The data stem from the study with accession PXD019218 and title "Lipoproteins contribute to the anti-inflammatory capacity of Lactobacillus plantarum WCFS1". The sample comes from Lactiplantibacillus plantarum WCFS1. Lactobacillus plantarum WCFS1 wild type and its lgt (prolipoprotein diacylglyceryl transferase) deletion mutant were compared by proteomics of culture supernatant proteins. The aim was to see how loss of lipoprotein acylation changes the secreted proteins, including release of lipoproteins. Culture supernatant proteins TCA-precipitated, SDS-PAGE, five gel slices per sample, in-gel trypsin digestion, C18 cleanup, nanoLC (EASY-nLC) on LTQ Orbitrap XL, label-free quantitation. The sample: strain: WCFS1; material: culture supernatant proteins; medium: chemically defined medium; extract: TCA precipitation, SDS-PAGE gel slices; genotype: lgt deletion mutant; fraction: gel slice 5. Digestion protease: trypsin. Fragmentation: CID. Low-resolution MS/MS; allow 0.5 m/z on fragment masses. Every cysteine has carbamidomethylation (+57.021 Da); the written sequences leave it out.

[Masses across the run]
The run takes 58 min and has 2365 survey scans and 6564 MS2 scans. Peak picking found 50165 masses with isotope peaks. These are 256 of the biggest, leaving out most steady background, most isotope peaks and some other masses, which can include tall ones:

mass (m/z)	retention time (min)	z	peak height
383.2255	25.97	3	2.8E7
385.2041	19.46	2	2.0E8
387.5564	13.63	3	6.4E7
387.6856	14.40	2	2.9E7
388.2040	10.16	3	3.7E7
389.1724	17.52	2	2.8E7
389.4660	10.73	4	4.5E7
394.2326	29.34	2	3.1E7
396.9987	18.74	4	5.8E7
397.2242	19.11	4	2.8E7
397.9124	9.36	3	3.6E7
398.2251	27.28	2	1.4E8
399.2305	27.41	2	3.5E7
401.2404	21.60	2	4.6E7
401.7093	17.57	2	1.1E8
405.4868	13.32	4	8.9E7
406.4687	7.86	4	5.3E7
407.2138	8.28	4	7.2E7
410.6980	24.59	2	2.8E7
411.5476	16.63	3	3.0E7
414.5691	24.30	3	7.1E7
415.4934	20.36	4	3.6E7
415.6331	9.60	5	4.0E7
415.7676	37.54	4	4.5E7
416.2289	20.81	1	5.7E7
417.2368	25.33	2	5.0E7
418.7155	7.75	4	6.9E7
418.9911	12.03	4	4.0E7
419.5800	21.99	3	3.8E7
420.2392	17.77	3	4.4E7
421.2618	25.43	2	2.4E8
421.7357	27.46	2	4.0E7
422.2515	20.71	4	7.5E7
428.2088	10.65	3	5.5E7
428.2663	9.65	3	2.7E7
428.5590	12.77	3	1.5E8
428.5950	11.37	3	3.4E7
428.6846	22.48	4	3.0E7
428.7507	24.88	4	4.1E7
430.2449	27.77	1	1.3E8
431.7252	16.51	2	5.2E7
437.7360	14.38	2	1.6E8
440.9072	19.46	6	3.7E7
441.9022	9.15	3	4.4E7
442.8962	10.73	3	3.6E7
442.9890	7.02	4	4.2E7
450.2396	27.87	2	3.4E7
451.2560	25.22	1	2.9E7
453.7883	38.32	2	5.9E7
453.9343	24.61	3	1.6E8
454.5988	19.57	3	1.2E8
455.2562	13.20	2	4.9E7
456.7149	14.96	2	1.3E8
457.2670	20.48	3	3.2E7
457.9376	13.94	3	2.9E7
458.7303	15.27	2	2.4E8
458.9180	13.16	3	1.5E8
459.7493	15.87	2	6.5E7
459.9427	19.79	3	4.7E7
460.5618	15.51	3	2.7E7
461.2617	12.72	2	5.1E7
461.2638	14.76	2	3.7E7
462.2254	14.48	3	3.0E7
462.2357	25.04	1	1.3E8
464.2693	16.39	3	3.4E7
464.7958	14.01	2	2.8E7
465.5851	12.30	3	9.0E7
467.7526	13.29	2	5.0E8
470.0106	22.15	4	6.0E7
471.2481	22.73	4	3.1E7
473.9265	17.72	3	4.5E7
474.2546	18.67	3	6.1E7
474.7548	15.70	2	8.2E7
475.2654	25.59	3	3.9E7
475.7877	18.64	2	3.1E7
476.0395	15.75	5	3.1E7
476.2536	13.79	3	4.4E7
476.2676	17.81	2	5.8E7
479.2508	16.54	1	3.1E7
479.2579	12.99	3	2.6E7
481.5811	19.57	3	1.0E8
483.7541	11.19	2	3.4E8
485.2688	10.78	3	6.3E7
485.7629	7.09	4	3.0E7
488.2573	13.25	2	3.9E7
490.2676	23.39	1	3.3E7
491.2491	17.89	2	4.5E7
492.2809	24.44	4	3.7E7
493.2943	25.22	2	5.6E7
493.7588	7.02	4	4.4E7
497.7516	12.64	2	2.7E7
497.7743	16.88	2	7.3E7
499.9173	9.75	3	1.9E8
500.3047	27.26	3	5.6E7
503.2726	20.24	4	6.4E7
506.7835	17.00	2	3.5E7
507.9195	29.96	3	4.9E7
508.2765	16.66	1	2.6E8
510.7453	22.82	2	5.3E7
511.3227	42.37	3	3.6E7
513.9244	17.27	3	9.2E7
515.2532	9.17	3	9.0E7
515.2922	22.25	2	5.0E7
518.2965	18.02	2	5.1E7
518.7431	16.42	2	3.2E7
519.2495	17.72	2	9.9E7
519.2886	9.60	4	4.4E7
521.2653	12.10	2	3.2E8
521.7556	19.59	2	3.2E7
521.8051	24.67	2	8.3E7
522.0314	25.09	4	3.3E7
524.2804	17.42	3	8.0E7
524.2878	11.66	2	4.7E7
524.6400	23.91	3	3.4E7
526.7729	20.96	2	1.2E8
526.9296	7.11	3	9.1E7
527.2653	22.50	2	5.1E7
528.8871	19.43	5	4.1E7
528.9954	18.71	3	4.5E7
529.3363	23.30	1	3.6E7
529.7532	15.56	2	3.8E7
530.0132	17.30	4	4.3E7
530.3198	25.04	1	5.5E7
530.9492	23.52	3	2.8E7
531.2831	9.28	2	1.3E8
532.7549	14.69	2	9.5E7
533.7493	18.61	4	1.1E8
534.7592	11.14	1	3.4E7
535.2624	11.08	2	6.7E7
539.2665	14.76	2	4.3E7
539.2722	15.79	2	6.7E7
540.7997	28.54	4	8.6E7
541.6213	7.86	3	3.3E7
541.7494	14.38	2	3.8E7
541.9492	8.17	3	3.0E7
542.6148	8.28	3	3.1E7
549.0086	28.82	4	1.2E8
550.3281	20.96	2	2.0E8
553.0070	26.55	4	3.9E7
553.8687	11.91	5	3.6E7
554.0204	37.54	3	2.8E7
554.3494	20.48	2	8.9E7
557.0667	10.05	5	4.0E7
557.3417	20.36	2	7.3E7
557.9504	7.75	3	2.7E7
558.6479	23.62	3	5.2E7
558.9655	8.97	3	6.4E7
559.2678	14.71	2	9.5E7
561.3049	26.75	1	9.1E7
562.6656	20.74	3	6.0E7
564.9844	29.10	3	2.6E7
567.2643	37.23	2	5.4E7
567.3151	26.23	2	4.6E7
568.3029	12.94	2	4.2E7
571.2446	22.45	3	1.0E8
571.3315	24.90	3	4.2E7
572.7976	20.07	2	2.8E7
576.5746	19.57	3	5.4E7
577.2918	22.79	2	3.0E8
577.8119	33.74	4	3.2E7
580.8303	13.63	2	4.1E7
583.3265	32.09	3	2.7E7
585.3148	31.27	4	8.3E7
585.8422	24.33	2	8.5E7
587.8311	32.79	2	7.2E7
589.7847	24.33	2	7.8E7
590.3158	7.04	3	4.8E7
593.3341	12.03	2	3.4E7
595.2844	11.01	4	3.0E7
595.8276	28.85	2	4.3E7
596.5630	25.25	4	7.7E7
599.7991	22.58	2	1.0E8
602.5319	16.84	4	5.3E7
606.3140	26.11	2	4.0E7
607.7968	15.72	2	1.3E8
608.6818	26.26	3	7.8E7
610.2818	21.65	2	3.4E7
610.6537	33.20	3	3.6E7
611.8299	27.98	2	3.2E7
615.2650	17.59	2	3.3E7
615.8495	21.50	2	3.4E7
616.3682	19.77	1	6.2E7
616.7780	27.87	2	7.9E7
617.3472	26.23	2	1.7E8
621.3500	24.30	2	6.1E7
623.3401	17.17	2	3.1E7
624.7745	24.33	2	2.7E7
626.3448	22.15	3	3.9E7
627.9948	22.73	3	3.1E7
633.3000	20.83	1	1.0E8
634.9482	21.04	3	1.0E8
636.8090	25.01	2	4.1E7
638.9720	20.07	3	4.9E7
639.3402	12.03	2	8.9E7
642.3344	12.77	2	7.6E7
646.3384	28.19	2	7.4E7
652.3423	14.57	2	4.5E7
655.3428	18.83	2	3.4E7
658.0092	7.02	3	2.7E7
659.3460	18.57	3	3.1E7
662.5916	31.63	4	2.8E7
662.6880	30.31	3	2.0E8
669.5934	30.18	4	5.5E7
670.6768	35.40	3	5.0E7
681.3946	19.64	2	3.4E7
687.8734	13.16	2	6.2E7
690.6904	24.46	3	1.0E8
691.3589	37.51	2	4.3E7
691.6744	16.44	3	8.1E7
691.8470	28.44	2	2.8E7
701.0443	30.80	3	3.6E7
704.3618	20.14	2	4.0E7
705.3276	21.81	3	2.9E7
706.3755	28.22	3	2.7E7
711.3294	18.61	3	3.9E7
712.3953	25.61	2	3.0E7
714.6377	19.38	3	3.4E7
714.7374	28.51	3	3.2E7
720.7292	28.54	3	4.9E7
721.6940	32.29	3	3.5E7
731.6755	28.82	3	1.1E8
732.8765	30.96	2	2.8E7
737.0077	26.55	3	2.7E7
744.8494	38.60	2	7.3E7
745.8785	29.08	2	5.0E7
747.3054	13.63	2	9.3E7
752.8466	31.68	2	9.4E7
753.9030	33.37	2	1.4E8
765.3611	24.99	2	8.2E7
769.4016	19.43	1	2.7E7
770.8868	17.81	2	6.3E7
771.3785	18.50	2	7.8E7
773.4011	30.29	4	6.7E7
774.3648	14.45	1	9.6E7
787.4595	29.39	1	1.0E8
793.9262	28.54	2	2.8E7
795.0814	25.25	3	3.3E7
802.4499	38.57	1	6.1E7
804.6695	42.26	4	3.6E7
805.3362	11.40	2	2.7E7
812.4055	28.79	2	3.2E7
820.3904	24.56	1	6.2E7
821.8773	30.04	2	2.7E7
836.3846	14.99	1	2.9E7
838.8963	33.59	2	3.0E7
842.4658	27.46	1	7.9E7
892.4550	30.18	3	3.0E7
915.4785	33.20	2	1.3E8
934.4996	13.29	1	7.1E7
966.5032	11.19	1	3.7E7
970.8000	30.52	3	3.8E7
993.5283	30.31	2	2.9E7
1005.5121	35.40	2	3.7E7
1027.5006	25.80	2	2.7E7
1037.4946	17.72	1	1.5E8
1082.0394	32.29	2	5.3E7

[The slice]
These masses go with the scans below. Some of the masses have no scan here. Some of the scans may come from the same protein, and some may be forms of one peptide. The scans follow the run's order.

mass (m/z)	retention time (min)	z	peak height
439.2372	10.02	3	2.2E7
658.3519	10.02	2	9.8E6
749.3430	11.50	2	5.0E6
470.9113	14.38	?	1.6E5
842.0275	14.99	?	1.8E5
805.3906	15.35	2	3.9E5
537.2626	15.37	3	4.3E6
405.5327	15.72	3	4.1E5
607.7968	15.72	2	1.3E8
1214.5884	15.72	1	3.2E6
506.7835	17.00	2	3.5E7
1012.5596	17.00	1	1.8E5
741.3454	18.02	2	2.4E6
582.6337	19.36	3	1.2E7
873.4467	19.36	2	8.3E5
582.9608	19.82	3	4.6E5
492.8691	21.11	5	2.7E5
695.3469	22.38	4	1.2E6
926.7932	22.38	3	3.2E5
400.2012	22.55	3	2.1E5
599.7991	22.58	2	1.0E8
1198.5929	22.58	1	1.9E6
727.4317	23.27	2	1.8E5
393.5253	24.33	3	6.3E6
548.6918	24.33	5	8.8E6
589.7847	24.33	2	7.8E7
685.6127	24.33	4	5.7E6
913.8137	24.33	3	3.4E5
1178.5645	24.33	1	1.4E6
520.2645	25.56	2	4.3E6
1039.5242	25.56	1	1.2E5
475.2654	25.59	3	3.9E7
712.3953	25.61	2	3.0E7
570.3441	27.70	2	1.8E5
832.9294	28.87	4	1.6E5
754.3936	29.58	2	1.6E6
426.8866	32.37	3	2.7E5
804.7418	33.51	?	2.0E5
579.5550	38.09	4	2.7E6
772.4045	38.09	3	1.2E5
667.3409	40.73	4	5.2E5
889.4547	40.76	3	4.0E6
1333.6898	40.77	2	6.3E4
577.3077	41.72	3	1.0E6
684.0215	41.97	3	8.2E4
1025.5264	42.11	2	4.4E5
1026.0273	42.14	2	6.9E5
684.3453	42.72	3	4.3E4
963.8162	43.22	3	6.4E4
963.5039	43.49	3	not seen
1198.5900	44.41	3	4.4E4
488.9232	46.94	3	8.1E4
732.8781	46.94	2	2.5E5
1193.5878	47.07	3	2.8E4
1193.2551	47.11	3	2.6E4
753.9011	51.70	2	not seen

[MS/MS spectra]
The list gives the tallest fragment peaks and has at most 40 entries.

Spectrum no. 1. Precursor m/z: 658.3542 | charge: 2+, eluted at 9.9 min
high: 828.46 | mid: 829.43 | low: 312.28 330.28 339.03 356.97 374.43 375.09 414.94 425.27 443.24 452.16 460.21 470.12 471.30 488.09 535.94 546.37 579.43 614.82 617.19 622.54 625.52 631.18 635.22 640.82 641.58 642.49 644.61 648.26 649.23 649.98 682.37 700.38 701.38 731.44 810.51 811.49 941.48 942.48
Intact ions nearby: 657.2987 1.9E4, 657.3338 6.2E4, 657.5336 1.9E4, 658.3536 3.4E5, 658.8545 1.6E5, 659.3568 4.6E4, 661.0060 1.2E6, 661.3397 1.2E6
What each peak is: 731.44 [y7]; 828.46 [y8]; 941.48 [y9]; 579.43 [y11^2]; 614.82 [y12^2]; 375.09 [b4]; 488.09 [b5]; 811.49 [y8-NH3]; 470.12 [b5-H2O]; 460.21 [a5]; 356.97 [b4-H2O or y7-H2O^2]; 829.43 [y8+i]
Suggested sequence: SASEIPANTAARK
P(correct): 99%
Protein: Maltodextrin-binding protein (mdxE, F9USY7)

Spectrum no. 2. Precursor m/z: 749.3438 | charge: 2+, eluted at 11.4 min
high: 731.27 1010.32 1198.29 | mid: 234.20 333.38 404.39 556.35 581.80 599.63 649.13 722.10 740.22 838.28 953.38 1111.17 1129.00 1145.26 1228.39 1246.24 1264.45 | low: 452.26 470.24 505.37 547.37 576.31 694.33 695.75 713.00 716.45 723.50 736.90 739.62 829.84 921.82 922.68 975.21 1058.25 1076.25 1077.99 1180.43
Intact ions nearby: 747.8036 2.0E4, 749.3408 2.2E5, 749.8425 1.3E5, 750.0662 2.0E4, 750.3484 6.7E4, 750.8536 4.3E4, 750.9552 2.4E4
What each peak is: 234.20 [y2]; 333.38 [y3]; 404.39 [y4]; 505.37 [y5]; 576.31 [y6]; 723.50 [y7]; 838.28 [y8]; 953.38 [y9]; 1010.32 [y10]; 1111.17 [y11]; 556.35 [y11^2]; 1198.29 [y12]; 599.63 [y12^2]; 649.13 [y13^2]; 1264.45 [b13]; 547.37 [y11-H2O^2]; 1180.43 [y12-H2O]; 470.24 [b5-H2O]; 975.21 [b10-H2O]; 1076.25 [b11-H2O]; 740.22 [p-H2O^2]
Suggested sequence: EAVSTGDDM(ox)ATAVSK
P(correct): 99%
Protein: Maltodextrin-binding protein (mdxE, F9USY7)

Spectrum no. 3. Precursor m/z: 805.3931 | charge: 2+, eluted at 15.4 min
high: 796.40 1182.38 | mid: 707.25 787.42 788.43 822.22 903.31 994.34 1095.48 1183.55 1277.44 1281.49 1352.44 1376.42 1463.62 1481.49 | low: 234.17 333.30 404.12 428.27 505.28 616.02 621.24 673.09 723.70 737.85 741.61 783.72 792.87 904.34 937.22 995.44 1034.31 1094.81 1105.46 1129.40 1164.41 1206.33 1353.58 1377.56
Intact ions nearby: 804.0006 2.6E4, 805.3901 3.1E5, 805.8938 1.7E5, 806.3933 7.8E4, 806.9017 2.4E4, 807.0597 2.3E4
Compared with scan 2, this peptide measures about 112.10 Da heavier. Recurring here: that scan's y2, y3, y4 and y5. Shifted by that mass: scan 2's b13 to 1376.42 (b14 here).
What each peak is: 234.17 [y2]; 333.30 [y3]; 404.12 [y4]; 505.28 [y5]; 707.25 [y7]; 822.22 [y8]; 937.22 [y9]; 994.34 [y10]; 1095.48 [y11]; 1182.38 [y12]; 1281.49 [y13]; 1352.44 [y14]; 1481.49 [y15]; 741.61 [y15^2]; 428.27 [b4]; 616.02 [b6]; 673.09 [b7]; 903.31 [b9]; 1034.31 [b10]; 1105.46 [b11]; 1206.33 [b12]; 1277.44 [b13]; 1376.42 [b14]; 1463.62 [b15]; 1164.41 [y12-H2O]; 796.40 [p-H2O^2]; 904.34 [b9+i]; 995.44 [y10+i]; 1183.55 [y12+i]; 1353.58 [y14+i]; 1377.56 [b14+i]
Suggested sequence: KEAVSTGDDMATAVSK
P(correct): 99%
Protein: Maltodextrin-binding protein (mdxE, F9USY7)

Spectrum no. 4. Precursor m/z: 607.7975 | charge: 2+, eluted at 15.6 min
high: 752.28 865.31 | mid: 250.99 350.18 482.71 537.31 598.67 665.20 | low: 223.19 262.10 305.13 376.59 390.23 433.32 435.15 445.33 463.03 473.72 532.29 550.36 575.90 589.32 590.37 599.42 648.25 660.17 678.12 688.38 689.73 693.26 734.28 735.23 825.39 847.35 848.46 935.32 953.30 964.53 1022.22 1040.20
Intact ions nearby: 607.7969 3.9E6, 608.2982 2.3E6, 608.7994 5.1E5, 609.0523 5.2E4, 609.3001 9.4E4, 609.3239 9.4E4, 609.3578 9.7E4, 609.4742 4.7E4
What each peak is: 262.10 [y2]; 390.23 [y3]; 537.31 [y4]; 665.20 [y5]; 752.28 [y6]; 376.59 [y6^2]; 865.31 [y7]; 433.32 [y7^2]; 964.53 [y8]; 482.71 [y8^2]; 250.99 [b2]; 350.18 [b3]; 463.03 [b4]; 550.36 [b5]; 678.12 [b6]; 825.39 [b7]; 953.30 [b8]; 648.25 [y5-NH3]; 734.28 [y6-H2O]; 735.23 [y6-NH3]; 847.35 [y7-H2O]; 848.46 [y7-NH3]; 473.72 [y8-H2O^2]; 445.33 [b4-H2O]; 532.29 [b5-H2O]; 660.17 [b6-H2O]; 935.32 [b8-H2O]; 223.19 [a2]; 435.15 [a4]; 598.67 [p-H2O^2]
Suggested sequence: SYVLSQM(ox)QSR
P(correct): 99%
Protein: Extracellular transglycosylase, with LysM peptidoglycan binding domain (lp_3014, F9USE1)

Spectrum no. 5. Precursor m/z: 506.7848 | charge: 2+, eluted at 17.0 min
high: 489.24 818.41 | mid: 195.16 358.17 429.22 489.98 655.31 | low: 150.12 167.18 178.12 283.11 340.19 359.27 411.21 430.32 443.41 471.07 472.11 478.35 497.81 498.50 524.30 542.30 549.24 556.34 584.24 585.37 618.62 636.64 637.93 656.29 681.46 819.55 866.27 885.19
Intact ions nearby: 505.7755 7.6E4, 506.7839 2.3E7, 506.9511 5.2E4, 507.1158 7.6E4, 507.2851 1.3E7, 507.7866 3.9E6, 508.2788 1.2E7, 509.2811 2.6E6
What each peak is: 429.22 [y4]; 542.30 [y5]; 655.31 [y6]; 818.41 [y7]; 478.35 [y8^2]; 195.16 [b2]; 358.17 [b3]; 471.07 [b4]; 584.24 [b5]; 866.27 [b8]; 411.21 [y4-H2O]; 524.30 [y5-H2O]; 340.19 [b3-H2O]; 167.18 [a2]; 497.81 [p-H2O^2]; 359.27 [b3+i]; 430.32 [y4+i]; 472.11 [b4+i]; 585.37 [b5+i]; 656.29 [y6+i]; 819.55 [y7+i]
Suggested sequence: GHYILPGQK
P(correct): 99%
Protein: Extracellular transglycosylase, with LysM peptidoglycan binding domain (lp_3014, F9USE1)

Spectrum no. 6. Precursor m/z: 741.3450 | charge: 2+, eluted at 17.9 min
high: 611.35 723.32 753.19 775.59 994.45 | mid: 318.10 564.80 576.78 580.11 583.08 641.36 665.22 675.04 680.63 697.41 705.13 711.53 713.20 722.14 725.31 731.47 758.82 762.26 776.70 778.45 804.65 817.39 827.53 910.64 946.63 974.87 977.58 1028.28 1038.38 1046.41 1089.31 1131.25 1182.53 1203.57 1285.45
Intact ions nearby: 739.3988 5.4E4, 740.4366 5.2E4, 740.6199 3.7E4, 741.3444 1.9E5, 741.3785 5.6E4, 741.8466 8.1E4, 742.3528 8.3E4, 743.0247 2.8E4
Relative to scan 2, this peptide measures about 16.00 Da lighter. Moved by the same mass, divided by the ion's charge: scan 2's y10 to 994.45, y12 to 1182.53, y13^2 to 641.36.
What each peak is: 994.45 [y10]; 1182.53 [y12]; 641.36 [y13^2]; 775.59 [b8]; 977.58 [b10]; 804.65 [y8-H2O]; 583.08 [y12-H2O^2]
Suggested sequence: EAVSTGDDMATAVSK
P(correct): 90%
Protein: Maltodextrin-binding protein (mdxE, F9USY7)

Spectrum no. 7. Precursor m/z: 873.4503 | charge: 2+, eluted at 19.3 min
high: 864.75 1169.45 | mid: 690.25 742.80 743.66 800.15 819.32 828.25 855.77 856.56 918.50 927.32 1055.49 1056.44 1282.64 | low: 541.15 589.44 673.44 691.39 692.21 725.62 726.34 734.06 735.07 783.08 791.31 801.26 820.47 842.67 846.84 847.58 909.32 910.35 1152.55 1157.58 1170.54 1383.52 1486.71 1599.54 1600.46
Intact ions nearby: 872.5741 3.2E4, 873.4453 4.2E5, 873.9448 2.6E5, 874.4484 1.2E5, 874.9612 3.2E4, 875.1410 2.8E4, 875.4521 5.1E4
What each peak is: 589.44 [y5]; 690.25 [y6]; 819.32 [y7]; 918.50 [y8]; 1055.49 [y9]; 1169.45 [y10]; 1282.64 [y11]; 1383.52 [y12]; 692.21 [y12^2]; 742.80 [y13^2]; 828.25 [b7]; 927.32 [b8]; 1056.44 [b9]; 1157.58 [b10]; 1486.71 [b13]; 1599.54 [b14]; 1152.55 [y10-NH3]; 734.06 [y13-H2O^2]; 909.32 [b8-H2O]; 864.75 [p-H2O^2]; 820.47 [y7+i]; 1170.54 [y10+i]; 1600.46 [b14+i]
Suggested sequence: FNTTINHVETTNNIK
P(correct): 99%
Protein: Extracellular transglycosylase, with LysM peptidoglycan binding domain (lp_3014, F9USE1)

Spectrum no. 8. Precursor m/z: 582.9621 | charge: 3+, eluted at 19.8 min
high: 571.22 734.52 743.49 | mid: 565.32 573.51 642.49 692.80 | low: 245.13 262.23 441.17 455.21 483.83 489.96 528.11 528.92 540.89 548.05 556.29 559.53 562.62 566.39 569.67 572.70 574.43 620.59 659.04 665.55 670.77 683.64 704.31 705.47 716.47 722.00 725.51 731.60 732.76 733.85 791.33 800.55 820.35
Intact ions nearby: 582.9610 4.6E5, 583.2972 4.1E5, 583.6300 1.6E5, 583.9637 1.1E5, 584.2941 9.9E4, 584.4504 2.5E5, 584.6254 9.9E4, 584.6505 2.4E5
What each peak is: 820.35 [y7]; 642.49 [y11^2]; 692.80 [y12^2]; 743.49 [y13^2]; 800.55 [y14^2]; 262.23 [b2]; 734.52 [y13-H2O^2]
Suggested sequence: FNTTINHVETTNN(deam)IK
P(correct): 55%
Not ruled out: FNTTINHVETTN(deam)NIK (40%)
Same sequence; the site is what is uncertain.
Protein: Extracellular transglycosylase, with LysM peptidoglycan binding domain (lp_3014, F9USE1)

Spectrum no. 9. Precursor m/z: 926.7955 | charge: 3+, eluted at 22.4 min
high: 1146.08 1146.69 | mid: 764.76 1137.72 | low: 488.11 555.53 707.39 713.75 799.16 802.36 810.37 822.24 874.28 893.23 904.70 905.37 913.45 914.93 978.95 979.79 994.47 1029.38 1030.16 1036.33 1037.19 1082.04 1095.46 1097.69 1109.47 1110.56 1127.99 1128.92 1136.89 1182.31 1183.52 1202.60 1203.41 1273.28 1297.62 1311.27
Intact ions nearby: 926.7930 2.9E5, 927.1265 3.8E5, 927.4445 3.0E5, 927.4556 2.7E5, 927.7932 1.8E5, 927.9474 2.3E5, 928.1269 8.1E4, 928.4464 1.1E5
Relative to scan 3, this peptide measures about 1168.59 Da heavier. Recurring here: that scan's y7, y8, y10, y11 and y12.
What each peak is: 707.39 [y7]; 822.24 [y8]; 994.47 [y10]; 1095.46 [y11]; 1182.31 [y12]; 1097.69 [y22^2]; 1146.08 [y23^2]; 764.76 [y23^3]; 1202.60 [y24^2]; 802.36 [y24^3]; 488.11 [b5]; 1297.62 [b13]; 713.75 [b14^2]; 799.16 [b16^2]; 978.95 [b20^2]; 1137.72 [b23^2]; 1273.28 [b26^2]; 874.28 [y26^3 or y17-H2O^2]
Suggested sequence: SASEIPANTAARKEAVSTGDDMATAVSK
P(correct): 90%
Protein: Maltodextrin-binding protein (mdxE, F9USY7)

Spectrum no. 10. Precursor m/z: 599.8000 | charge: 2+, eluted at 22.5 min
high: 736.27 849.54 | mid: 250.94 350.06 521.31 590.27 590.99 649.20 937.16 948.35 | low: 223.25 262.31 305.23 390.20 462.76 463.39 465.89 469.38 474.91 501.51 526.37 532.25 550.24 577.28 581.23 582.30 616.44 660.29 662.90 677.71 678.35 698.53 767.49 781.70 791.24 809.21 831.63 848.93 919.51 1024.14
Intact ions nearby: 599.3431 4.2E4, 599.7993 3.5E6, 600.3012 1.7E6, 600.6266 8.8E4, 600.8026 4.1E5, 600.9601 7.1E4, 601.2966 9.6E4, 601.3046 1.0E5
Against scan 4, the neutral mass is about 16.00 Da lighter. Recurring here: that scan's b2, b3, b4, b5, b6, y2 and y3. Moved by the same mass: that scan's b7 to 809.21, b8 to 937.16, y4 to 521.31, y5 to 649.20, y6 to 736.27.
What each peak is: 262.31 [y2]; 390.20 [y3]; 521.31 [y4]; 649.20 [y5]; 736.27 [y6]; 849.54 [y7]; 948.35 [y8]; 474.91 [y8^2]; 250.94 [b2]; 350.06 [b3]; 463.39 [b4]; 550.24 [b5]; 678.35 [b6]; 809.21 [b7]; 937.16 [b8]; 532.25 [b5-H2O]; 660.29 [b6-H2O]; 791.24 [b7-H2O]; 919.51 [b8-H2O]; 590.99 [p-H2O^2]
Suggested sequence: SYVLSQMQSR
P(correct): 99%
Protein: Extracellular transglycosylase, with LysM peptidoglycan binding domain (lp_3014, F9USE1)

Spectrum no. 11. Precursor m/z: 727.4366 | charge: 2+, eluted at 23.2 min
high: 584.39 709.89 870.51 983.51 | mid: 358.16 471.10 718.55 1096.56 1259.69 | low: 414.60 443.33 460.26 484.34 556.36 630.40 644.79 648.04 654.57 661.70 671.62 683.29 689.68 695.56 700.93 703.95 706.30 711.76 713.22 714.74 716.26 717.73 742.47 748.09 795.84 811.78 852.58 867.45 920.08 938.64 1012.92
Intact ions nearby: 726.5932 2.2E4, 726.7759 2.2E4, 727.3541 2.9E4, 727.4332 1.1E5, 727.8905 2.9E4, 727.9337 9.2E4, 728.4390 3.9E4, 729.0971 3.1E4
Against scan 5, the neutral mass is about 441.30 Da heavier. Shared peaks include that scan's b3, b4 and b5. Shifted by that mass: scan 5's y4 to 870.51 (y8 here), y5 to 983.51 (y9 here), y6 to 1096.56 (y10 here), y7 to 1259.69 (y11 here).
What each peak is: 460.26 [y4]; 716.26 [y6]; 870.51 [y8]; 983.51 [y9]; 1096.56 [y10]; 1259.69 [y11]; 630.40 [y11^2]; 358.16 [b3]; 471.10 [b4]; 584.39 [b5]; 852.58 [y8-H2O]; 556.36 [a5]; 443.33 [y4-NH3 or a4]; 718.55 [p-H2O^2]
Suggested sequence: GHYILPGQKLSIK
P(correct): 99%
Protein: Extracellular transglycosylase, with LysM peptidoglycan binding domain (lp_3014, F9USE1)

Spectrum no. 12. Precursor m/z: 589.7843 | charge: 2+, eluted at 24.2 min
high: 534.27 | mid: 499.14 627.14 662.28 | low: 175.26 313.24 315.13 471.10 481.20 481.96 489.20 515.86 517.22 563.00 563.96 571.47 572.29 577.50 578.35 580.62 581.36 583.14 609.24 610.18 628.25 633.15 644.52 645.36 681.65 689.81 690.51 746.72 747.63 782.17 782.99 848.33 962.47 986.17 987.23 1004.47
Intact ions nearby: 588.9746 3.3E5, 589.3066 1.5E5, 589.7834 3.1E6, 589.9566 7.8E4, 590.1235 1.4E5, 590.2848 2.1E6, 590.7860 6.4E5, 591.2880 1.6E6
What each peak is: 175.26 [y1]; 534.27 [y4]; 662.28 [y5]; 848.33 [y6]; 962.47 [y7]; 481.96 [y7^2]; 1004.47 [b8]; 499.14 [b4-H2O]; 627.14 [b5-H2O]; 489.20 [a4]; 645.36 [y5-NH3 or b5]; 580.62 [p-H2O^2]
Suggested sequence: ESNWQPYVR
P(correct): 99%
Protein: Extracellular transglycosylase, with LysM peptidoglycan binding domain (lp_3014, F9USE1)

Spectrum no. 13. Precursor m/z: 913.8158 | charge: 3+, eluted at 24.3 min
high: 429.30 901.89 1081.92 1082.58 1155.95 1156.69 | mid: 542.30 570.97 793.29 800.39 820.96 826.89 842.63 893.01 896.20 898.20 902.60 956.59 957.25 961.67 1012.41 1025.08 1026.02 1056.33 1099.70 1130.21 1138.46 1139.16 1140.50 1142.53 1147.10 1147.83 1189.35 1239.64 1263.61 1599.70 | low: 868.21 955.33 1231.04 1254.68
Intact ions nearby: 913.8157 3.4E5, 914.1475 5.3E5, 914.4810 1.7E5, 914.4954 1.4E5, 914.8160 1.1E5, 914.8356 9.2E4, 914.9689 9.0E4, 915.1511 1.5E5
Against scan 7, this peptide measures about 993.54 Da heavier. The peaks in common include scan 7's b9 and b14. Shifted by that mass, divided by the ion's charge: scan 7's y12^2 to 1189.35 (y21^2 here), y13^2 to 1239.64 (y22^2 here).
What each peak is: 429.30 [y4]; 542.30 [y5]; 955.33 [y8]; 1012.41 [y9]; 1140.50 [y10]; 842.63 [y15^2]; 956.59 [y17^2]; 1025.08 [y18^2]; 1081.92 [y19^2]; 1138.46 [y20^2]; 1189.35 [y21^2]; 793.29 [y21^3]; 1239.64 [y22^2]; 826.89 [y22^3]; 1056.33 [b9]; 1599.70 [b14]; 893.01 [b16^2]; 961.67 [b17^2]; 1099.70 [b19^2]; 1155.95 [b20^2]; 1147.10 [b20-H2O^2]; 800.39 [b14^2 or y7-H2O]; 1231.04 [y22-NH3^2 or y22-H2O^2]
Suggested sequence: FNTTINHVETTNNIKGHYILPGQK
P(correct): 99%
Protein: Extracellular transglycosylase, with LysM peptidoglycan binding domain (lp_3014, F9USE1)

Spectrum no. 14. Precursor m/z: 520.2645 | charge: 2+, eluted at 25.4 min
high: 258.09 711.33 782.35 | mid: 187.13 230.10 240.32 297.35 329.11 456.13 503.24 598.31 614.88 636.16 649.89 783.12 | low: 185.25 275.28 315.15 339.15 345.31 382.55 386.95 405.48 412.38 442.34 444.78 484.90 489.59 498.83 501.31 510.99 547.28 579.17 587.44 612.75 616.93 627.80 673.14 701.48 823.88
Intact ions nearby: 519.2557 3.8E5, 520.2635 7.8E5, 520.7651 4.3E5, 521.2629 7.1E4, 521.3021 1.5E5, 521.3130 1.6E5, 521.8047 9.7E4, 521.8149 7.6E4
What each peak is: 598.31 [y5]; 711.33 [y6]; 782.35 [y7]; 484.90 [y8^2]; 258.09 [b2]; 329.11 [b3]; 442.34 [b4]; 230.10 [a2]
Suggested sequence: AWAISNYSK
P(correct): 99%
Protein: Maltodextrin-binding protein (mdxE, F9USY7)

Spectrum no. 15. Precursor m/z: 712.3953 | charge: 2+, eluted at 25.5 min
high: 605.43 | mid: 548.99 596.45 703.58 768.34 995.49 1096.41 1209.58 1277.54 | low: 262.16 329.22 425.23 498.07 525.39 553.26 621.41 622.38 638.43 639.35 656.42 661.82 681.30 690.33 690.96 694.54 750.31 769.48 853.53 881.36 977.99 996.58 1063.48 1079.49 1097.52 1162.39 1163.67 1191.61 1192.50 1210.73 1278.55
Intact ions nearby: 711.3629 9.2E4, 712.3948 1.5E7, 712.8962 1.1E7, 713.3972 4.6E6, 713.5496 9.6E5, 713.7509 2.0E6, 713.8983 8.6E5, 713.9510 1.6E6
What each peak is: 262.16 [y2]; 425.23 [y3]; 553.26 [y4]; 681.30 [y5]; 768.34 [y6]; 881.36 [y7]; 995.49 [y8]; 498.07 [y8^2]; 1096.41 [y9]; 548.99 [y9^2]; 1209.58 [y10]; 605.43 [y10^2]; 661.82 [y11^2]; 656.42 [b6]; 1277.54 [b11]; 750.31 [y6-H2O]; 1079.49 [y9-NH3]; 1191.61 [y10-H2O]; 1192.50 [y10-NH3]; 596.45 [y10-H2O^2]; 525.39 [b5-H2O]; 638.43 [b6-H2O]; 639.35 [b6-NH3]; 853.53 [b8-H2O]; 703.58 [p-H2O^2]; 769.48 [y6+i]; 996.58 [y8+i]; 1097.52 [y9+i]; 1210.73 [y10+i]; 1278.55 [b11+i]
Suggested sequence: TILTNISQKYDK
P(correct): 99%
Protein: Maltodextrin-binding protein (mdxE, F9USY7)

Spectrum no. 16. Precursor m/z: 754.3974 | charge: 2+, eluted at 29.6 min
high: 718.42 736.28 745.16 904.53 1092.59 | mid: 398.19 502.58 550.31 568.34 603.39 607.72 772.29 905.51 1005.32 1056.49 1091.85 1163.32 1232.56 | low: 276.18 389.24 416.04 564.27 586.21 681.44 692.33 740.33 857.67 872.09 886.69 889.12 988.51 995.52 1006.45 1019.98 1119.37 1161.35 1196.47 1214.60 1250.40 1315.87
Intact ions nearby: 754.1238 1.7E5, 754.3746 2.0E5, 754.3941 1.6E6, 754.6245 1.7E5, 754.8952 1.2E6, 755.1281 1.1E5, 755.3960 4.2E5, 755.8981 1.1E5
What each peak is: 276.18 [y2]; 389.24 [y3]; 502.58 [y4]; 603.39 [y5]; 718.42 [y6]; 904.53 [y7]; 1005.32 [y8]; 1092.59 [y9]; 1250.40 [y11]; 416.04 [b5]; 1119.37 [b11]; 1232.56 [b12]; 398.19 [b5-H2O]; 772.29 [b8-H2O]; 1214.60 [b12-H2O]; 586.21 [b7-H2O or y5-NH3]; 988.51 [b10-H2O or y8-NH3]; 745.16 [p-H2O^2]
Suggested sequence: TGVSASTWN(deam)TIITR
P(correct): 99%
Protein: Extracellular transglycosylase, with LysM peptidoglycan binding domain (lp_3014, F9USE1)

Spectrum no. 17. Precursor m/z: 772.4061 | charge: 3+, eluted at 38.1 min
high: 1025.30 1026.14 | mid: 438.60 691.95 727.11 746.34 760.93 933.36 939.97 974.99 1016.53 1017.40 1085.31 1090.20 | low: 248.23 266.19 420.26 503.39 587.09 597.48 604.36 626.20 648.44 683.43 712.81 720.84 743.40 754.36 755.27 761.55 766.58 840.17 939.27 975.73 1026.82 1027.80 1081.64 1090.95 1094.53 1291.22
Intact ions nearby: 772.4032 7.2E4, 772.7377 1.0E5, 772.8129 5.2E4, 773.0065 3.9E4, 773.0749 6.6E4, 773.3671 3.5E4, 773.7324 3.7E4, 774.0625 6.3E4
What each peak is: 503.39 [y4]; 604.36 [y5]; 933.36 [y8]; 597.48 [y10^2]; 840.17 [y14^2]; 939.97 [y16^2]; 974.99 [y17^2]; 1025.30 [y18^2]; 266.19 [b2]; 691.95 [b12^2]; 1085.31 [b19^2]; 1016.53 [y18-H2O^2]; 248.23 [b2-H2O]; 420.26 [b4-H2O]; 727.11 [y19^3 or b13-NH3^2]; 766.58 [p-H2O^3]
Suggested sequence: HKTAAQAWLDFISNKTNQNK
P(correct): 99%
Protein: Maltodextrin-binding protein (mdxE, F9USY7)

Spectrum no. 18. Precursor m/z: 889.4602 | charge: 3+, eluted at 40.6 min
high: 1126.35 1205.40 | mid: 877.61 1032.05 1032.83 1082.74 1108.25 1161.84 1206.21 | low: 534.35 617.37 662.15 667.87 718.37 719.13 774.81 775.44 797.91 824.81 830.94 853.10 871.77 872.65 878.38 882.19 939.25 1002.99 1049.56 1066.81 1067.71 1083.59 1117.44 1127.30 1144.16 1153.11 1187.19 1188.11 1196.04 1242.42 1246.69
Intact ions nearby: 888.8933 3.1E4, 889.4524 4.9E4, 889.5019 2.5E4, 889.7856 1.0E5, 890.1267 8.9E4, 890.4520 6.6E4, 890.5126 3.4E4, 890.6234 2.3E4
What each peak is: 534.35 [y4]; 1049.56 [y8]; 667.87 [y10^2]; 718.37 [y11^2]; 882.19 [y14^2]; 939.25 [y15^2]; 1032.05 [y16^2]; 1082.74 [y17^2]; 1126.35 [y18^2]; 1161.84 [y19^2]; 1205.40 [y20^2]; 853.10 [b16^2]; 1002.99 [b18^2]; 1246.69 [b22^2]; 1196.04 [y20-H2O^2]; 1117.44 [y18-H2O^2 or y18-NH3^2]
Suggested sequence: TGVSASTWNTIITRESNWQPYVR
P(correct): 99%
Protein: Extracellular transglycosylase, with LysM peptidoglycan binding domain (lp_3014, F9USE1)

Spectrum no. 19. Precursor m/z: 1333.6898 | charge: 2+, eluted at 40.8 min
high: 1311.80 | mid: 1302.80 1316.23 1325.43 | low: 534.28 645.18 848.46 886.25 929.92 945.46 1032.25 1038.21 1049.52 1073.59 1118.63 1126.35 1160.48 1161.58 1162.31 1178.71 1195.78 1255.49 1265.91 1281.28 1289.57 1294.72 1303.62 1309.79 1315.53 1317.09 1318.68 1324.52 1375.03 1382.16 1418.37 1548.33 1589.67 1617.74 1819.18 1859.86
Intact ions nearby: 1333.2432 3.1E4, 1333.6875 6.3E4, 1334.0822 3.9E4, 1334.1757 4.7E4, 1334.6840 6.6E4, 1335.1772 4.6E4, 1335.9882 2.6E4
Same neutral mass as scan 18, in a different charge state and at about the same time. Shared peaks include scan 18's y4, y8, y16^2 and y18^2.
What each peak is: 534.28 [y4]; 848.46 [y6]; 1049.52 [y8]; 1178.71 [y9]; 1032.25 [y16^2]; 1126.35 [y18^2]; 1118.63 [b11]; 1617.74 [b15]; 945.46 [y7-NH3]; 1160.48 [y9-H2O]; 1859.86 [y15-NH3]; 1073.59 [y17-H2O^2]; 886.25 [b9-H2O]; 1315.53 [b13-NH3]; 1324.52 [p-H2O^2]
Suggested sequence: TGVSASTWNTIITRESNWQPYVR
P(correct): 90%
Protein: Extracellular transglycosylase, with LysM peptidoglycan binding domain (lp_3014, F9USE1)

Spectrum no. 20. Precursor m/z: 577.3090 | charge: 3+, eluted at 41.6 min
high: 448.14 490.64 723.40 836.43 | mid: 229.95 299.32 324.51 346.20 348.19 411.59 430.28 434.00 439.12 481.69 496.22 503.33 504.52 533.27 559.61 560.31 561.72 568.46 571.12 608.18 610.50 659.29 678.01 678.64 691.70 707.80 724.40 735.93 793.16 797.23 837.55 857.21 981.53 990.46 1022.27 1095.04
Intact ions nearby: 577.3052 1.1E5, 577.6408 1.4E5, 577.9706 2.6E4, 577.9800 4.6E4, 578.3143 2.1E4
What each peak is: 348.19 [y3]; 608.18 [y5]; 723.40 [y6]; 836.43 [y7]; 797.23 [y14^2]; 448.14 [b8^2]; 504.52 [b9^2]; 561.72 [b10^2]; 691.70 [b12^2]; 490.64 [b13^3]; 990.46 [b9-NH3]; 724.40 [y6+i]; 837.55 [y7+i]
Suggested sequence: HKTAAQAWLDFISNK
P(correct): 90%
Protein: Maltodextrin-binding protein (mdxE, F9USY7)

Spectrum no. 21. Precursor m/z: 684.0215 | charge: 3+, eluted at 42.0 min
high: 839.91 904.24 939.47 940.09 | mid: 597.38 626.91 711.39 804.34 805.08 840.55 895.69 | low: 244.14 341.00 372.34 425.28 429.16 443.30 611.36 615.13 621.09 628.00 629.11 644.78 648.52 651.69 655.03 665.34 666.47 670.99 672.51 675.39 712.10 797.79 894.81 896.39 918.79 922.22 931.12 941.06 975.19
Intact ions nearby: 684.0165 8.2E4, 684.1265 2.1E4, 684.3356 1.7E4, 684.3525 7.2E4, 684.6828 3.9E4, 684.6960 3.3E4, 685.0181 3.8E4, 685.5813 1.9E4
Compared with scan 17, the neutral mass is about 265.15 Da lighter. Shared peaks include that scan's y10^2, y14^2, y16^2 and y17^2.
What each peak is: 597.38 [y10^2]; 655.03 [y11^2]; 711.39 [y12^2]; 804.34 [y13^2]; 839.91 [y14^2]; 904.24 [y15^2]; 939.47 [y16^2]; 626.91 [y16^3]; 975.19 [y17^2]; 443.30 [b5]; 895.69 [b16^2]; 425.28 [b5-H2O]; 611.36 [b6-H2O]
Suggested sequence: TAAQAWLDFISNKTNQNK
P(correct): 99%
Protein: Maltodextrin-binding protein (mdxE, F9USY7)

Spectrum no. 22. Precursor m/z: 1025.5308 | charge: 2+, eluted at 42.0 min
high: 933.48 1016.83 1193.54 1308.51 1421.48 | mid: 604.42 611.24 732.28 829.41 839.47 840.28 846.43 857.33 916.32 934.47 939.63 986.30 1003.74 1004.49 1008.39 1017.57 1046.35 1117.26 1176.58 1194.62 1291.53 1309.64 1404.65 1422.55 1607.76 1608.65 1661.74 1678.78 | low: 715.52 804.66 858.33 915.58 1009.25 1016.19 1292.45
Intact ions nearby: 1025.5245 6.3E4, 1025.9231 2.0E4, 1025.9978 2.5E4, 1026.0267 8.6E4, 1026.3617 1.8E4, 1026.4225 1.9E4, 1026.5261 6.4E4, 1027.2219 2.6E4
Relative to scan 17, the neutral mass is about 265.15 Da lighter. The peaks in common include scan 17's y5, y8 and y16^2.
What each peak is: 604.42 [y5]; 732.28 [y6]; 846.43 [y7]; 933.48 [y8]; 1046.35 [y9]; 1193.54 [y10]; 1308.51 [y11]; 1421.48 [y12]; 1607.76 [y13]; 804.66 [y13^2]; 1678.78 [y14]; 939.63 [y16^2]; 857.33 [b8]; 1117.26 [b10]; 1661.74 [b15]; 916.32 [y8-NH3]; 1291.53 [y11-NH3]; 1404.65 [y12-NH3]; 611.24 [b6-H2O]; 839.47 [b8-H2O]; 986.30 [b9-H2O]; 829.41 [a8 or y7-NH3]; 1176.58 [y10-NH3 or a11]; 1016.83 [p-H2O^2]; 858.33 [b8+i]; 934.47 [y8+i]; 1194.62 [y10+i]; 1292.45 [y11-NH3+i]; 1309.64 [y11+i]; 1422.55 [y12+i]; 1608.65 [y13+i]
Suggested sequence: TAAQAWLDFISNKTNQNK
P(correct): 99%
Protein: Maltodextrin-binding protein (mdxE, F9USY7)

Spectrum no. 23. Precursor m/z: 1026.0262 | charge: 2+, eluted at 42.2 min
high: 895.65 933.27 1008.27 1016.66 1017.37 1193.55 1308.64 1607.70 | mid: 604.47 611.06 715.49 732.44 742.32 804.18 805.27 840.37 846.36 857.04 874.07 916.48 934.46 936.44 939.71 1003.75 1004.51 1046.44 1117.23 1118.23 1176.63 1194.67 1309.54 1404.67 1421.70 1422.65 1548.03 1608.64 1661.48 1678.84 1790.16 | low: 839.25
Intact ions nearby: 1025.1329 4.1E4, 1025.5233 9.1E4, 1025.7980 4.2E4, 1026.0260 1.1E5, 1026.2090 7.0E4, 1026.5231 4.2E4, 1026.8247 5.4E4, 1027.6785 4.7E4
What each peak is: 604.47 [y5]; 732.44 [y6]; 846.36 [y7]; 933.27 [y8]; 1046.44 [y9]; 1193.55 [y10]; 1308.64 [y11]; 1421.70 [y12]; 1607.70 [y13]; 1678.84 [y14]; 939.71 [y16^2]; 742.32 [b7]; 857.04 [b8]; 895.65 [b16^2]; 916.48 [y8-NH3]; 1404.67 [y12-NH3]; 611.06 [b6-H2O]; 839.25 [b8-H2O]; 840.37 [b8-NH3 or y14^2]; 1016.66 [p-H2O^2]; 1017.37 [p-NH3^2]; 934.46 [y8+i]; 1194.67 [y10+i]; 1309.54 [y11+i]; 1422.65 [y12+i]; 1608.64 [y13+i]
Suggested sequence: TAAQAWLDFISNKTNQNK with an M+1 precursor
P(correct): 99%
Protein: Maltodextrin-binding protein (mdxE, F9USY7)

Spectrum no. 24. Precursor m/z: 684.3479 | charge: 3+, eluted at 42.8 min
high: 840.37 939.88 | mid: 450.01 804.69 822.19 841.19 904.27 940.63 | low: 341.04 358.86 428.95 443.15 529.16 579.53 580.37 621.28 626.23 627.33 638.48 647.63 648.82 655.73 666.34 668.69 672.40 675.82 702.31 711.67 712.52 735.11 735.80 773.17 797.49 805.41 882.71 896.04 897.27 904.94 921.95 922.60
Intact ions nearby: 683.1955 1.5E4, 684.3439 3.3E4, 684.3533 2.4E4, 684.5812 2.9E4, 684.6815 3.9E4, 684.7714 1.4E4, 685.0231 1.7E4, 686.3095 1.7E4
What each peak is: 711.67 [y12^2]; 804.69 [y13^2]; 840.37 [y14^2]; 904.27 [y15^2]; 939.88 [y16^2]; 627.33 [y16^3]; 443.15 [b5]; 896.04 [b16^2]
Suggested sequence: TAAQAWLDFISN(deam)KTNQNK
P(correct): 30%
Not ruled out: TAAQAWLDFISNKTN(deam)QNK (30%); TAAQAWLDFISNKTNQ(deam)NK (15%); TAAQAWLDFISNKTNQN(deam)K (10%)
Same sequence; the site is what is uncertain.
Protein: Maltodextrin-binding protein (mdxE, F9USY7)

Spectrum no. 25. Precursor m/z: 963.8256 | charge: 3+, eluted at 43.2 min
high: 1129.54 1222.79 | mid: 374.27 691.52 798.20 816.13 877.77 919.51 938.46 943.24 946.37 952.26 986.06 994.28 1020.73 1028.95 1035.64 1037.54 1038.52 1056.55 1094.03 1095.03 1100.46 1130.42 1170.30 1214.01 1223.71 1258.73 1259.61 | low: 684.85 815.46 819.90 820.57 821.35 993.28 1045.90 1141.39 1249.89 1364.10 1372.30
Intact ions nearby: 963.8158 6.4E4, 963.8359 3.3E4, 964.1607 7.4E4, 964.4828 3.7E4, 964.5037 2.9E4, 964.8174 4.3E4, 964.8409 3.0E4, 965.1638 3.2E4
What each peak is: 374.27 [y3]; 691.52 [y6]; 820.57 [y7]; 919.51 [y8]; 1056.55 [y9]; 1170.30 [y10]; 938.46 [y16^2]; 1037.54 [y18^2]; 1094.03 [y19^2]; 1129.54 [y20^2]; 1222.79 [y21^2]; 815.46 [y21^3]; 986.06 [b18^2]; 1035.64 [b19^2]; 1100.46 [b20^2]; 1258.73 [b23^2]; 1372.30 [b25^2]; 1249.89 [b23-H2O^2]; 877.77 [y23^3 or b24^3]
Suggested sequence: SGDSVWAIAQKFNTTINHVETTN(deam)NIK
P(correct): 80%
Not ruled out: SGDSVWAIAQKFNTTINHVETTNN(deam)IK (10%)
Same sequence; the site is what is uncertain.
Protein: Extracellular transglycosylase, with LysM peptidoglycan binding domain (lp_3014, F9USE1)

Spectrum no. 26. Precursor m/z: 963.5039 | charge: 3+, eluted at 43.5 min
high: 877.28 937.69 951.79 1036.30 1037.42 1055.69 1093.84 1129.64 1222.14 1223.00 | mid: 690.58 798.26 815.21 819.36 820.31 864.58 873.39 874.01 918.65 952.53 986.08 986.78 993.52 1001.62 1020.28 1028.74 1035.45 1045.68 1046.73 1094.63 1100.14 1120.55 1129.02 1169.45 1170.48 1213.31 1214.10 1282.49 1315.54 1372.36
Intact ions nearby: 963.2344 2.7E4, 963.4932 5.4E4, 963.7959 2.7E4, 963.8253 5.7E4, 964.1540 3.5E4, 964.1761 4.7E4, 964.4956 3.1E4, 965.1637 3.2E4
Relative to scan 7, this peptide measures about 1142.60 Da heavier. Shared peaks include scan 7's y6, y7, y8 and y9.
What each peak is: 690.58 [y6]; 819.36 [y7]; 918.65 [y8]; 1055.69 [y9]; 873.39 [y15^2]; 937.69 [y16^2]; 1001.62 [y17^2]; 1037.42 [y18^2]; 1093.84 [y19^2]; 1129.02 [y20^2]; 1222.14 [y21^2]; 986.08 [b18^2]; 1035.45 [b19^2]; 1100.14 [b20^2]; 864.58 [y15-H2O^2]; 877.28 [y23^3 or b24^3]; 1315.54 [y23^2 or b24^2]; 820.31 [y7+i]
Suggested sequence: SGDSVWAIAQKFNTTINHVETTNNIK
P(correct): 90%
Protein: Extracellular transglycosylase, with LysM peptidoglycan binding domain (lp_3014, F9USE1)

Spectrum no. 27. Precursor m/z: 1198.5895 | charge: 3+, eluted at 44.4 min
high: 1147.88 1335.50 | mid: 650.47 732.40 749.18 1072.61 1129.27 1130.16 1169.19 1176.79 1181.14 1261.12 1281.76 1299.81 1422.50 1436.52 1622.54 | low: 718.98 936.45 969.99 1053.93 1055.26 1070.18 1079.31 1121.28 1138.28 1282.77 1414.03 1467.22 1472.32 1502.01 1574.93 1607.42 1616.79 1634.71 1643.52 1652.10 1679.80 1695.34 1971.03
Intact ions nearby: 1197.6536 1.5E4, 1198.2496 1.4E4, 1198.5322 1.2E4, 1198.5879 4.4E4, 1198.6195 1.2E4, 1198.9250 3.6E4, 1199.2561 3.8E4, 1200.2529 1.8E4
What each peak is: 1335.50 [y13]; 1436.52 [y14]; 718.98 [y14^2]; 1622.54 [y15]; 1147.88 [y21^2]; 1261.12 [y23^2]; 1422.50 [y26^2]; 1472.32 [y27^2]; 749.18 [b6]; 1072.61 [b9]; 1299.81 [b11]; 650.47 [b11^2]; 936.45 [b16^2]; 1971.03 [b17]; 1079.31 [b18^2]; 1129.27 [b19^2]; 1502.01 [b26^2]; 1652.10 [b29^2]; 1695.34 [b30^2]; 1070.18 [b18-H2O^2]; 1169.19 [b20-H2O^2]; 1607.42 [b28-H2O^2]; 1414.03 [y26-NH3^2 or y26-H2O^2]
Suggested sequence: QYDKDVPLINLPQMSEVWTPAQTM(ox)VTNDASGK with an M+1 precursor
P(correct): 90%
Protein: Maltodextrin-binding protein (mdxE, F9USY7)

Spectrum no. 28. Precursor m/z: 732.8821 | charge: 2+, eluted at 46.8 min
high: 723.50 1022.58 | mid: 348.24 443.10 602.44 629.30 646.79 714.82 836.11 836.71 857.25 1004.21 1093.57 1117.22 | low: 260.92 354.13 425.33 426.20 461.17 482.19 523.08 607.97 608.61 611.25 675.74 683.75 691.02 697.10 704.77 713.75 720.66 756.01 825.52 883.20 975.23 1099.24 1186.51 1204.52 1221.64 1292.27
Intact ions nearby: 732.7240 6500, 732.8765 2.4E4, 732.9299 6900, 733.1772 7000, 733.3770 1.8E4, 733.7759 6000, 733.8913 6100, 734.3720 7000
Compared with scan 20, the neutral mass is about 265.16 Da lighter. The peaks in common include that scan's y3, y6 and y7.
What each peak is: 260.92 [y2]; 348.24 [y3]; 461.17 [y4]; 723.50 [y6]; 836.71 [y7]; 1022.58 [y8]; 1093.57 [y9]; 1221.64 [y10]; 646.79 [y11^2]; 443.10 [b5]; 629.30 [b6]; 857.25 [b8]; 1004.21 [b9]; 1204.52 [b11]; 602.44 [y10-H2O^2]; 354.13 [b4-H2O]; 425.33 [b5-H2O]; 1186.51 [b11-H2O]; 611.25 [b6-H2O or y10^2]
Suggested sequence: TAAQAWLDFISNK
P(correct): 99%
Protein: Maltodextrin-binding protein (mdxE, F9USY7)

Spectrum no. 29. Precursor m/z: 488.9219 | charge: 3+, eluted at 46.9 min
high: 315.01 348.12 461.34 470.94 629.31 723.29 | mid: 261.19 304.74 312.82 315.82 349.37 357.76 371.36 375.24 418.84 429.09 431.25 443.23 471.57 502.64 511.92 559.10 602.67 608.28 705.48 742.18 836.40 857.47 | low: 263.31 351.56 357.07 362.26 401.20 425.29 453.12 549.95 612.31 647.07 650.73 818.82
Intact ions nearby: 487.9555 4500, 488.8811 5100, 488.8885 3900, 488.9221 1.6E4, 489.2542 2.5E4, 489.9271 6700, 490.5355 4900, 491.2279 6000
The same neutral mass as scan 28, at another charge and at about the same time. Shared peaks include scan 28's b6, b8, y2, y3, y4, y6, y7 and y11^2.
What each peak is: 261.19 [y2]; 348.12 [y3]; 461.34 [y4]; 608.28 [y5]; 304.74 [y5^2]; 723.29 [y6]; 362.26 [y6^2]; 836.40 [y7]; 418.84 [y7^2]; 511.92 [y8^2]; 647.07 [y11^2]; 629.31 [b6]; 315.01 [b6^2]; 742.18 [b7]; 857.47 [b8]; 429.09 [b8^2]; 559.10 [b10^2]; 650.73 [b12-H2O^2]; 443.23 [b5 or y4-H2O]; 502.64 [b9^2 or y8-H2O^2]
Suggested sequence: TAAQAWLDFISNK
P(correct): 99%
Protein: Maltodextrin-binding protein (mdxE, F9USY7)

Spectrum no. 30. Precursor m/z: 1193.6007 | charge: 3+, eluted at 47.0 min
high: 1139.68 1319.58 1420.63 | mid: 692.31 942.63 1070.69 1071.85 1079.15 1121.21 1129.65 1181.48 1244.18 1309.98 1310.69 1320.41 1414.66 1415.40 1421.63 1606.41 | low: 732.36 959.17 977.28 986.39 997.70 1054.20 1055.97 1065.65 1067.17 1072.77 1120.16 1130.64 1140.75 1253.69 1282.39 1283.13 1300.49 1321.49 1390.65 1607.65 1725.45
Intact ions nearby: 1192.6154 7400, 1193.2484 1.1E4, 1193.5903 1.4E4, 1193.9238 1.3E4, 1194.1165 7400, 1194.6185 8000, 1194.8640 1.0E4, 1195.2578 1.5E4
What each peak is: 692.31 [y7]; 1319.58 [y13]; 1420.63 [y14]; 1139.68 [y21^2]; 1309.98 [y24^2]; 1414.66 [y26^2]; 986.39 [b17^2]; 1079.15 [b18^2]; 1129.65 [b19^2]; 1244.18 [y23-H2O^2]; 732.36 [b6-NH3]; 1320.41 [y13+i]; 1421.63 [y14+i]
Suggested sequence: QYDKDVPLINLPQMSEVWTPAQTMVTNDASGK with an M+2 precursor
P(correct): 65%
Not ruled out: QYDKDVPLIN(deam)LPQMSEVWTPAQTMVTNDASGK with an M+1 precursor (20%)
Deamidation and a 13C precursor both add about 1 Da.
Protein: Maltodextrin-binding protein (mdxE, F9USY7)

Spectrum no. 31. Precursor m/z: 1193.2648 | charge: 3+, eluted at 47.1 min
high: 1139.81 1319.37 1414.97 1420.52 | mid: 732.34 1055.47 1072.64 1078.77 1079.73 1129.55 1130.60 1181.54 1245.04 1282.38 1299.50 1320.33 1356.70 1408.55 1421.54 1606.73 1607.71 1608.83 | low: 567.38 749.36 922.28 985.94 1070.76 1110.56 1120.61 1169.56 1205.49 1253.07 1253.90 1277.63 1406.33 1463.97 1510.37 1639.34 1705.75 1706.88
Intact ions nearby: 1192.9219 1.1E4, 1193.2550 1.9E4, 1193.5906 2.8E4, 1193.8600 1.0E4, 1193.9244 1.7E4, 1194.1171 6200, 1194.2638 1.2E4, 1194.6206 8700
What each peak is: 922.28 [y9]; 1319.37 [y13]; 1420.52 [y14]; 1606.73 [y15]; 1705.75 [y16]; 1139.81 [y21^2]; 1253.07 [y23^2]; 1414.97 [y26^2]; 1463.97 [y27^2]; 749.36 [b6]; 1072.64 [b9]; 1299.50 [b11]; 985.94 [b17^2]; 1078.77 [b18^2]; 1129.55 [b19^2]; 1277.63 [b22^2]; 732.34 [b6-NH3]; 1055.47 [b9-NH3]; 1120.61 [b19-H2O^2]; 1320.33 [y13+i]; 1421.54 [y14+i]; 1607.71 [y15+i]; 1706.88 [y16+i]
Suggested sequence: QYDKDVPLINLPQMSEVWTPAQTMVTNDASGK with an M+1 precursor
P(correct): 85%
Protein: Maltodextrin-binding protein (mdxE, F9USY7)

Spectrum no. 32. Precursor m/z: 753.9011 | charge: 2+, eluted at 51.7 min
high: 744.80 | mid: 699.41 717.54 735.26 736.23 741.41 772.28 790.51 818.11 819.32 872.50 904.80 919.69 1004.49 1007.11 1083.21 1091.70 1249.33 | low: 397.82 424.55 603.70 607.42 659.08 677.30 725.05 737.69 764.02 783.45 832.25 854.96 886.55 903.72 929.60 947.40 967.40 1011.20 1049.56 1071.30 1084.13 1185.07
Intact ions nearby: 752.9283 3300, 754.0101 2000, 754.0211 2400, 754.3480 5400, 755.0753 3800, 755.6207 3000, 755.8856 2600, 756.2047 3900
What each peak is: 603.70 [y5]; 717.54 [y6]; 903.72 [y7]; 1004.49 [y8]; 1091.70 [y9]; 790.51 [b8]; 886.55 [b9-H2O or y7-NH3]; 744.80 [p-H2O^2]
Suggested sequence: TGVSASTWNTIITR
P(correct): 90%
Protein: Extracellular transglycosylase, with LysM peptidoglycan binding domain (lp_3014, F9USE1)

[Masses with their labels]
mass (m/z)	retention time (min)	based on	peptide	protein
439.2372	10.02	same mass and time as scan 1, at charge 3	SASEIPANTAARK	mdxE
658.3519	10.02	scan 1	SASEIPANTAARK	mdxE
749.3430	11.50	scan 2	EAVSTGDDM(ox)ATAVSK	mdxE
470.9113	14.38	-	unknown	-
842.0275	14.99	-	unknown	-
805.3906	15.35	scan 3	KEAVSTGDDMATAVSK	mdxE
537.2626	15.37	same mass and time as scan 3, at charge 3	KEAVSTGDDMATAVSK	mdxE
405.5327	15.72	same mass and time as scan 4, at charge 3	SYVLSQM(ox)QSR	Extracellular transglycosylase, with LysM peptidoglycan binding domain (F9USE1)
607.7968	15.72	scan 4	SYVLSQM(ox)QSR	Extracellular transglycosylase, with LysM peptidoglycan binding domain (F9USE1)
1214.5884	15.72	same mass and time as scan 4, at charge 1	SYVLSQM(ox)QSR	Extracellular transglycosylase, with LysM peptidoglycan binding domain (F9USE1)
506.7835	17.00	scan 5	GHYILPGQK	Extracellular transglycosylase, with LysM peptidoglycan binding domain (F9USE1)
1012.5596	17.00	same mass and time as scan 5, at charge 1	GHYILPGQK	Extracellular transglycosylase, with LysM peptidoglycan binding domain (F9USE1)
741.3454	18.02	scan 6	EAVSTGDDMATAVSK	mdxE
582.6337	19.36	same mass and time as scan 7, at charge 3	FNTTINHVETTNNIK	Extracellular transglycosylase, with LysM peptidoglycan binding domain (F9USE1)
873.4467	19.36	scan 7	FNTTINHVETTNNIK	Extracellular transglycosylase, with LysM peptidoglycan binding domain (F9USE1)
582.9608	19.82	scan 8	FNTTINHVETTNN(deam)IK (site uncertain)	Extracellular transglycosylase, with LysM peptidoglycan binding domain (F9USE1)
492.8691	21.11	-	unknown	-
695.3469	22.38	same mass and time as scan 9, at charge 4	SASEIPANTAARKEAVSTGDDMATAVSK	mdxE
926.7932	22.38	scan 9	SASEIPANTAARKEAVSTGDDMATAVSK	mdxE
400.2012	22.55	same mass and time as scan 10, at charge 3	SYVLSQMQSR	Extracellular transglycosylase, with LysM peptidoglycan binding domain (F9USE1)
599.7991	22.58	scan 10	SYVLSQMQSR	Extracellular transglycosylase, with LysM peptidoglycan binding domain (F9USE1)
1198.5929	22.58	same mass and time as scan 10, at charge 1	SYVLSQMQSR	Extracellular transglycosylase, with LysM peptidoglycan binding domain (F9USE1)
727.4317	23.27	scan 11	GHYILPGQKLSIK	Extracellular transglycosylase, with LysM peptidoglycan binding domain (F9USE1)
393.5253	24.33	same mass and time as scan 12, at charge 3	ESNWQPYVR	Extracellular transglycosylase, with LysM peptidoglycan binding domain (F9USE1)
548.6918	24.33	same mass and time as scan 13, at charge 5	FNTTINHVETTNNIKGHYILPGQK	Extracellular transglycosylase, with LysM peptidoglycan binding domain (F9USE1)
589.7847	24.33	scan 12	ESNWQPYVR	Extracellular transglycosylase, with LysM peptidoglycan binding domain (F9USE1)
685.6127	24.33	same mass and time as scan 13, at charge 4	FNTTINHVETTNNIKGHYILPGQK	Extracellular transglycosylase, with LysM peptidoglycan binding domain (F9USE1)
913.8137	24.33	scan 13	FNTTINHVETTNNIKGHYILPGQK	Extracellular transglycosylase, with LysM peptidoglycan binding domain (F9USE1)
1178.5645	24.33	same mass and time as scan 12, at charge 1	ESNWQPYVR	Extracellular transglycosylase, with LysM peptidoglycan binding domain (F9USE1)
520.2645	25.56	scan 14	AWAISNYSK	mdxE
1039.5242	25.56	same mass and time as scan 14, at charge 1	AWAISNYSK	mdxE
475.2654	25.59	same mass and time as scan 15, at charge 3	TILTNISQKYDK	mdxE
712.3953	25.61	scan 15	TILTNISQKYDK	mdxE
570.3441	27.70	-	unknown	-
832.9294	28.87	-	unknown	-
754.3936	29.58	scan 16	TGVSASTWN(deam)TIITR	Extracellular transglycosylase, with LysM peptidoglycan binding domain (F9USE1)
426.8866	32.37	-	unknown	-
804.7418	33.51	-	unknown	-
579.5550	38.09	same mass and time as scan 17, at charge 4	HKTAAQAWLDFISNKTNQNK	mdxE
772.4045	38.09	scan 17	HKTAAQAWLDFISNKTNQNK	mdxE
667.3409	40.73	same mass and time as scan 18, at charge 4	TGVSASTWNTIITRESNWQPYVR	Extracellular transglycosylase, with LysM peptidoglycan binding domain (F9USE1)
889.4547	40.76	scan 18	TGVSASTWNTIITRESNWQPYVR	Extracellular transglycosylase, with LysM peptidoglycan binding domain (F9USE1)
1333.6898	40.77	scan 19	TGVSASTWNTIITRESNWQPYVR	Extracellular transglycosylase, with LysM peptidoglycan binding domain (F9USE1)
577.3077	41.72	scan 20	HKTAAQAWLDFISNK	mdxE
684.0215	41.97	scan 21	TAAQAWLDFISNKTNQNK	mdxE
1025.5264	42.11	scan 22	TAAQAWLDFISNKTNQNK	mdxE
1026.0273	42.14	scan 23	TAAQAWLDFISNKTNQNK with an M+1 precursor	mdxE
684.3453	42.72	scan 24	TAAQAWLDFISN(deam)KTNQNK (site uncertain)	mdxE
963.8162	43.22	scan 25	SGDSVWAIAQKFNTTINHVETTN(deam)NIK (site uncertain)	Extracellular transglycosylase, with LysM peptidoglycan binding domain (F9USE1)
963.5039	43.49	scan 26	SGDSVWAIAQKFNTTINHVETTNNIK	Extracellular transglycosylase, with LysM peptidoglycan binding domain (F9USE1)
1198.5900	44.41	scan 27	QYDKDVPLINLPQMSEVWTPAQTM(ox)VTNDASGK with an M+1 precursor	mdxE
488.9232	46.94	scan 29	TAAQAWLDFISNK	mdxE
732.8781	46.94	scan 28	TAAQAWLDFISNK	mdxE
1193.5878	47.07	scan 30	QYDKDVPLINLPQMSEVWTPAQTMVTNDASGK with an M+2 precursor (uncertain)	mdxE
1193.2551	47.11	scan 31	QYDKDVPLINLPQMSEVWTPAQTMVTNDASGK with an M+1 precursor	mdxE
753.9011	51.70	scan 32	TGVSASTWNTIITR	Extracellular transglycosylase, with LysM peptidoglycan binding domain (F9USE1)

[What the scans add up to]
- Scans 1, 2, 3, 6, 9, 14, 15, 17, 20, 21, 22, 23, 24, 27, 28, 29, 30 and 31: 11 peptides of Maltodextrin-binding protein (mdxE, F9USY7). These scans cover residues 302-330, 334-393 and 406-417 of its 417 residues.
- Scans 4, 5, 7, 8, 10, 11, 12, 13, 16, 18, 19, 25, 26 and 32: 9 peptides of Extracellular transglycosylase, with LysM peptidoglycan binding domain (lp_3014, F9USE1). These scans cover residues 36-74 and 131-163 of its 204 residues.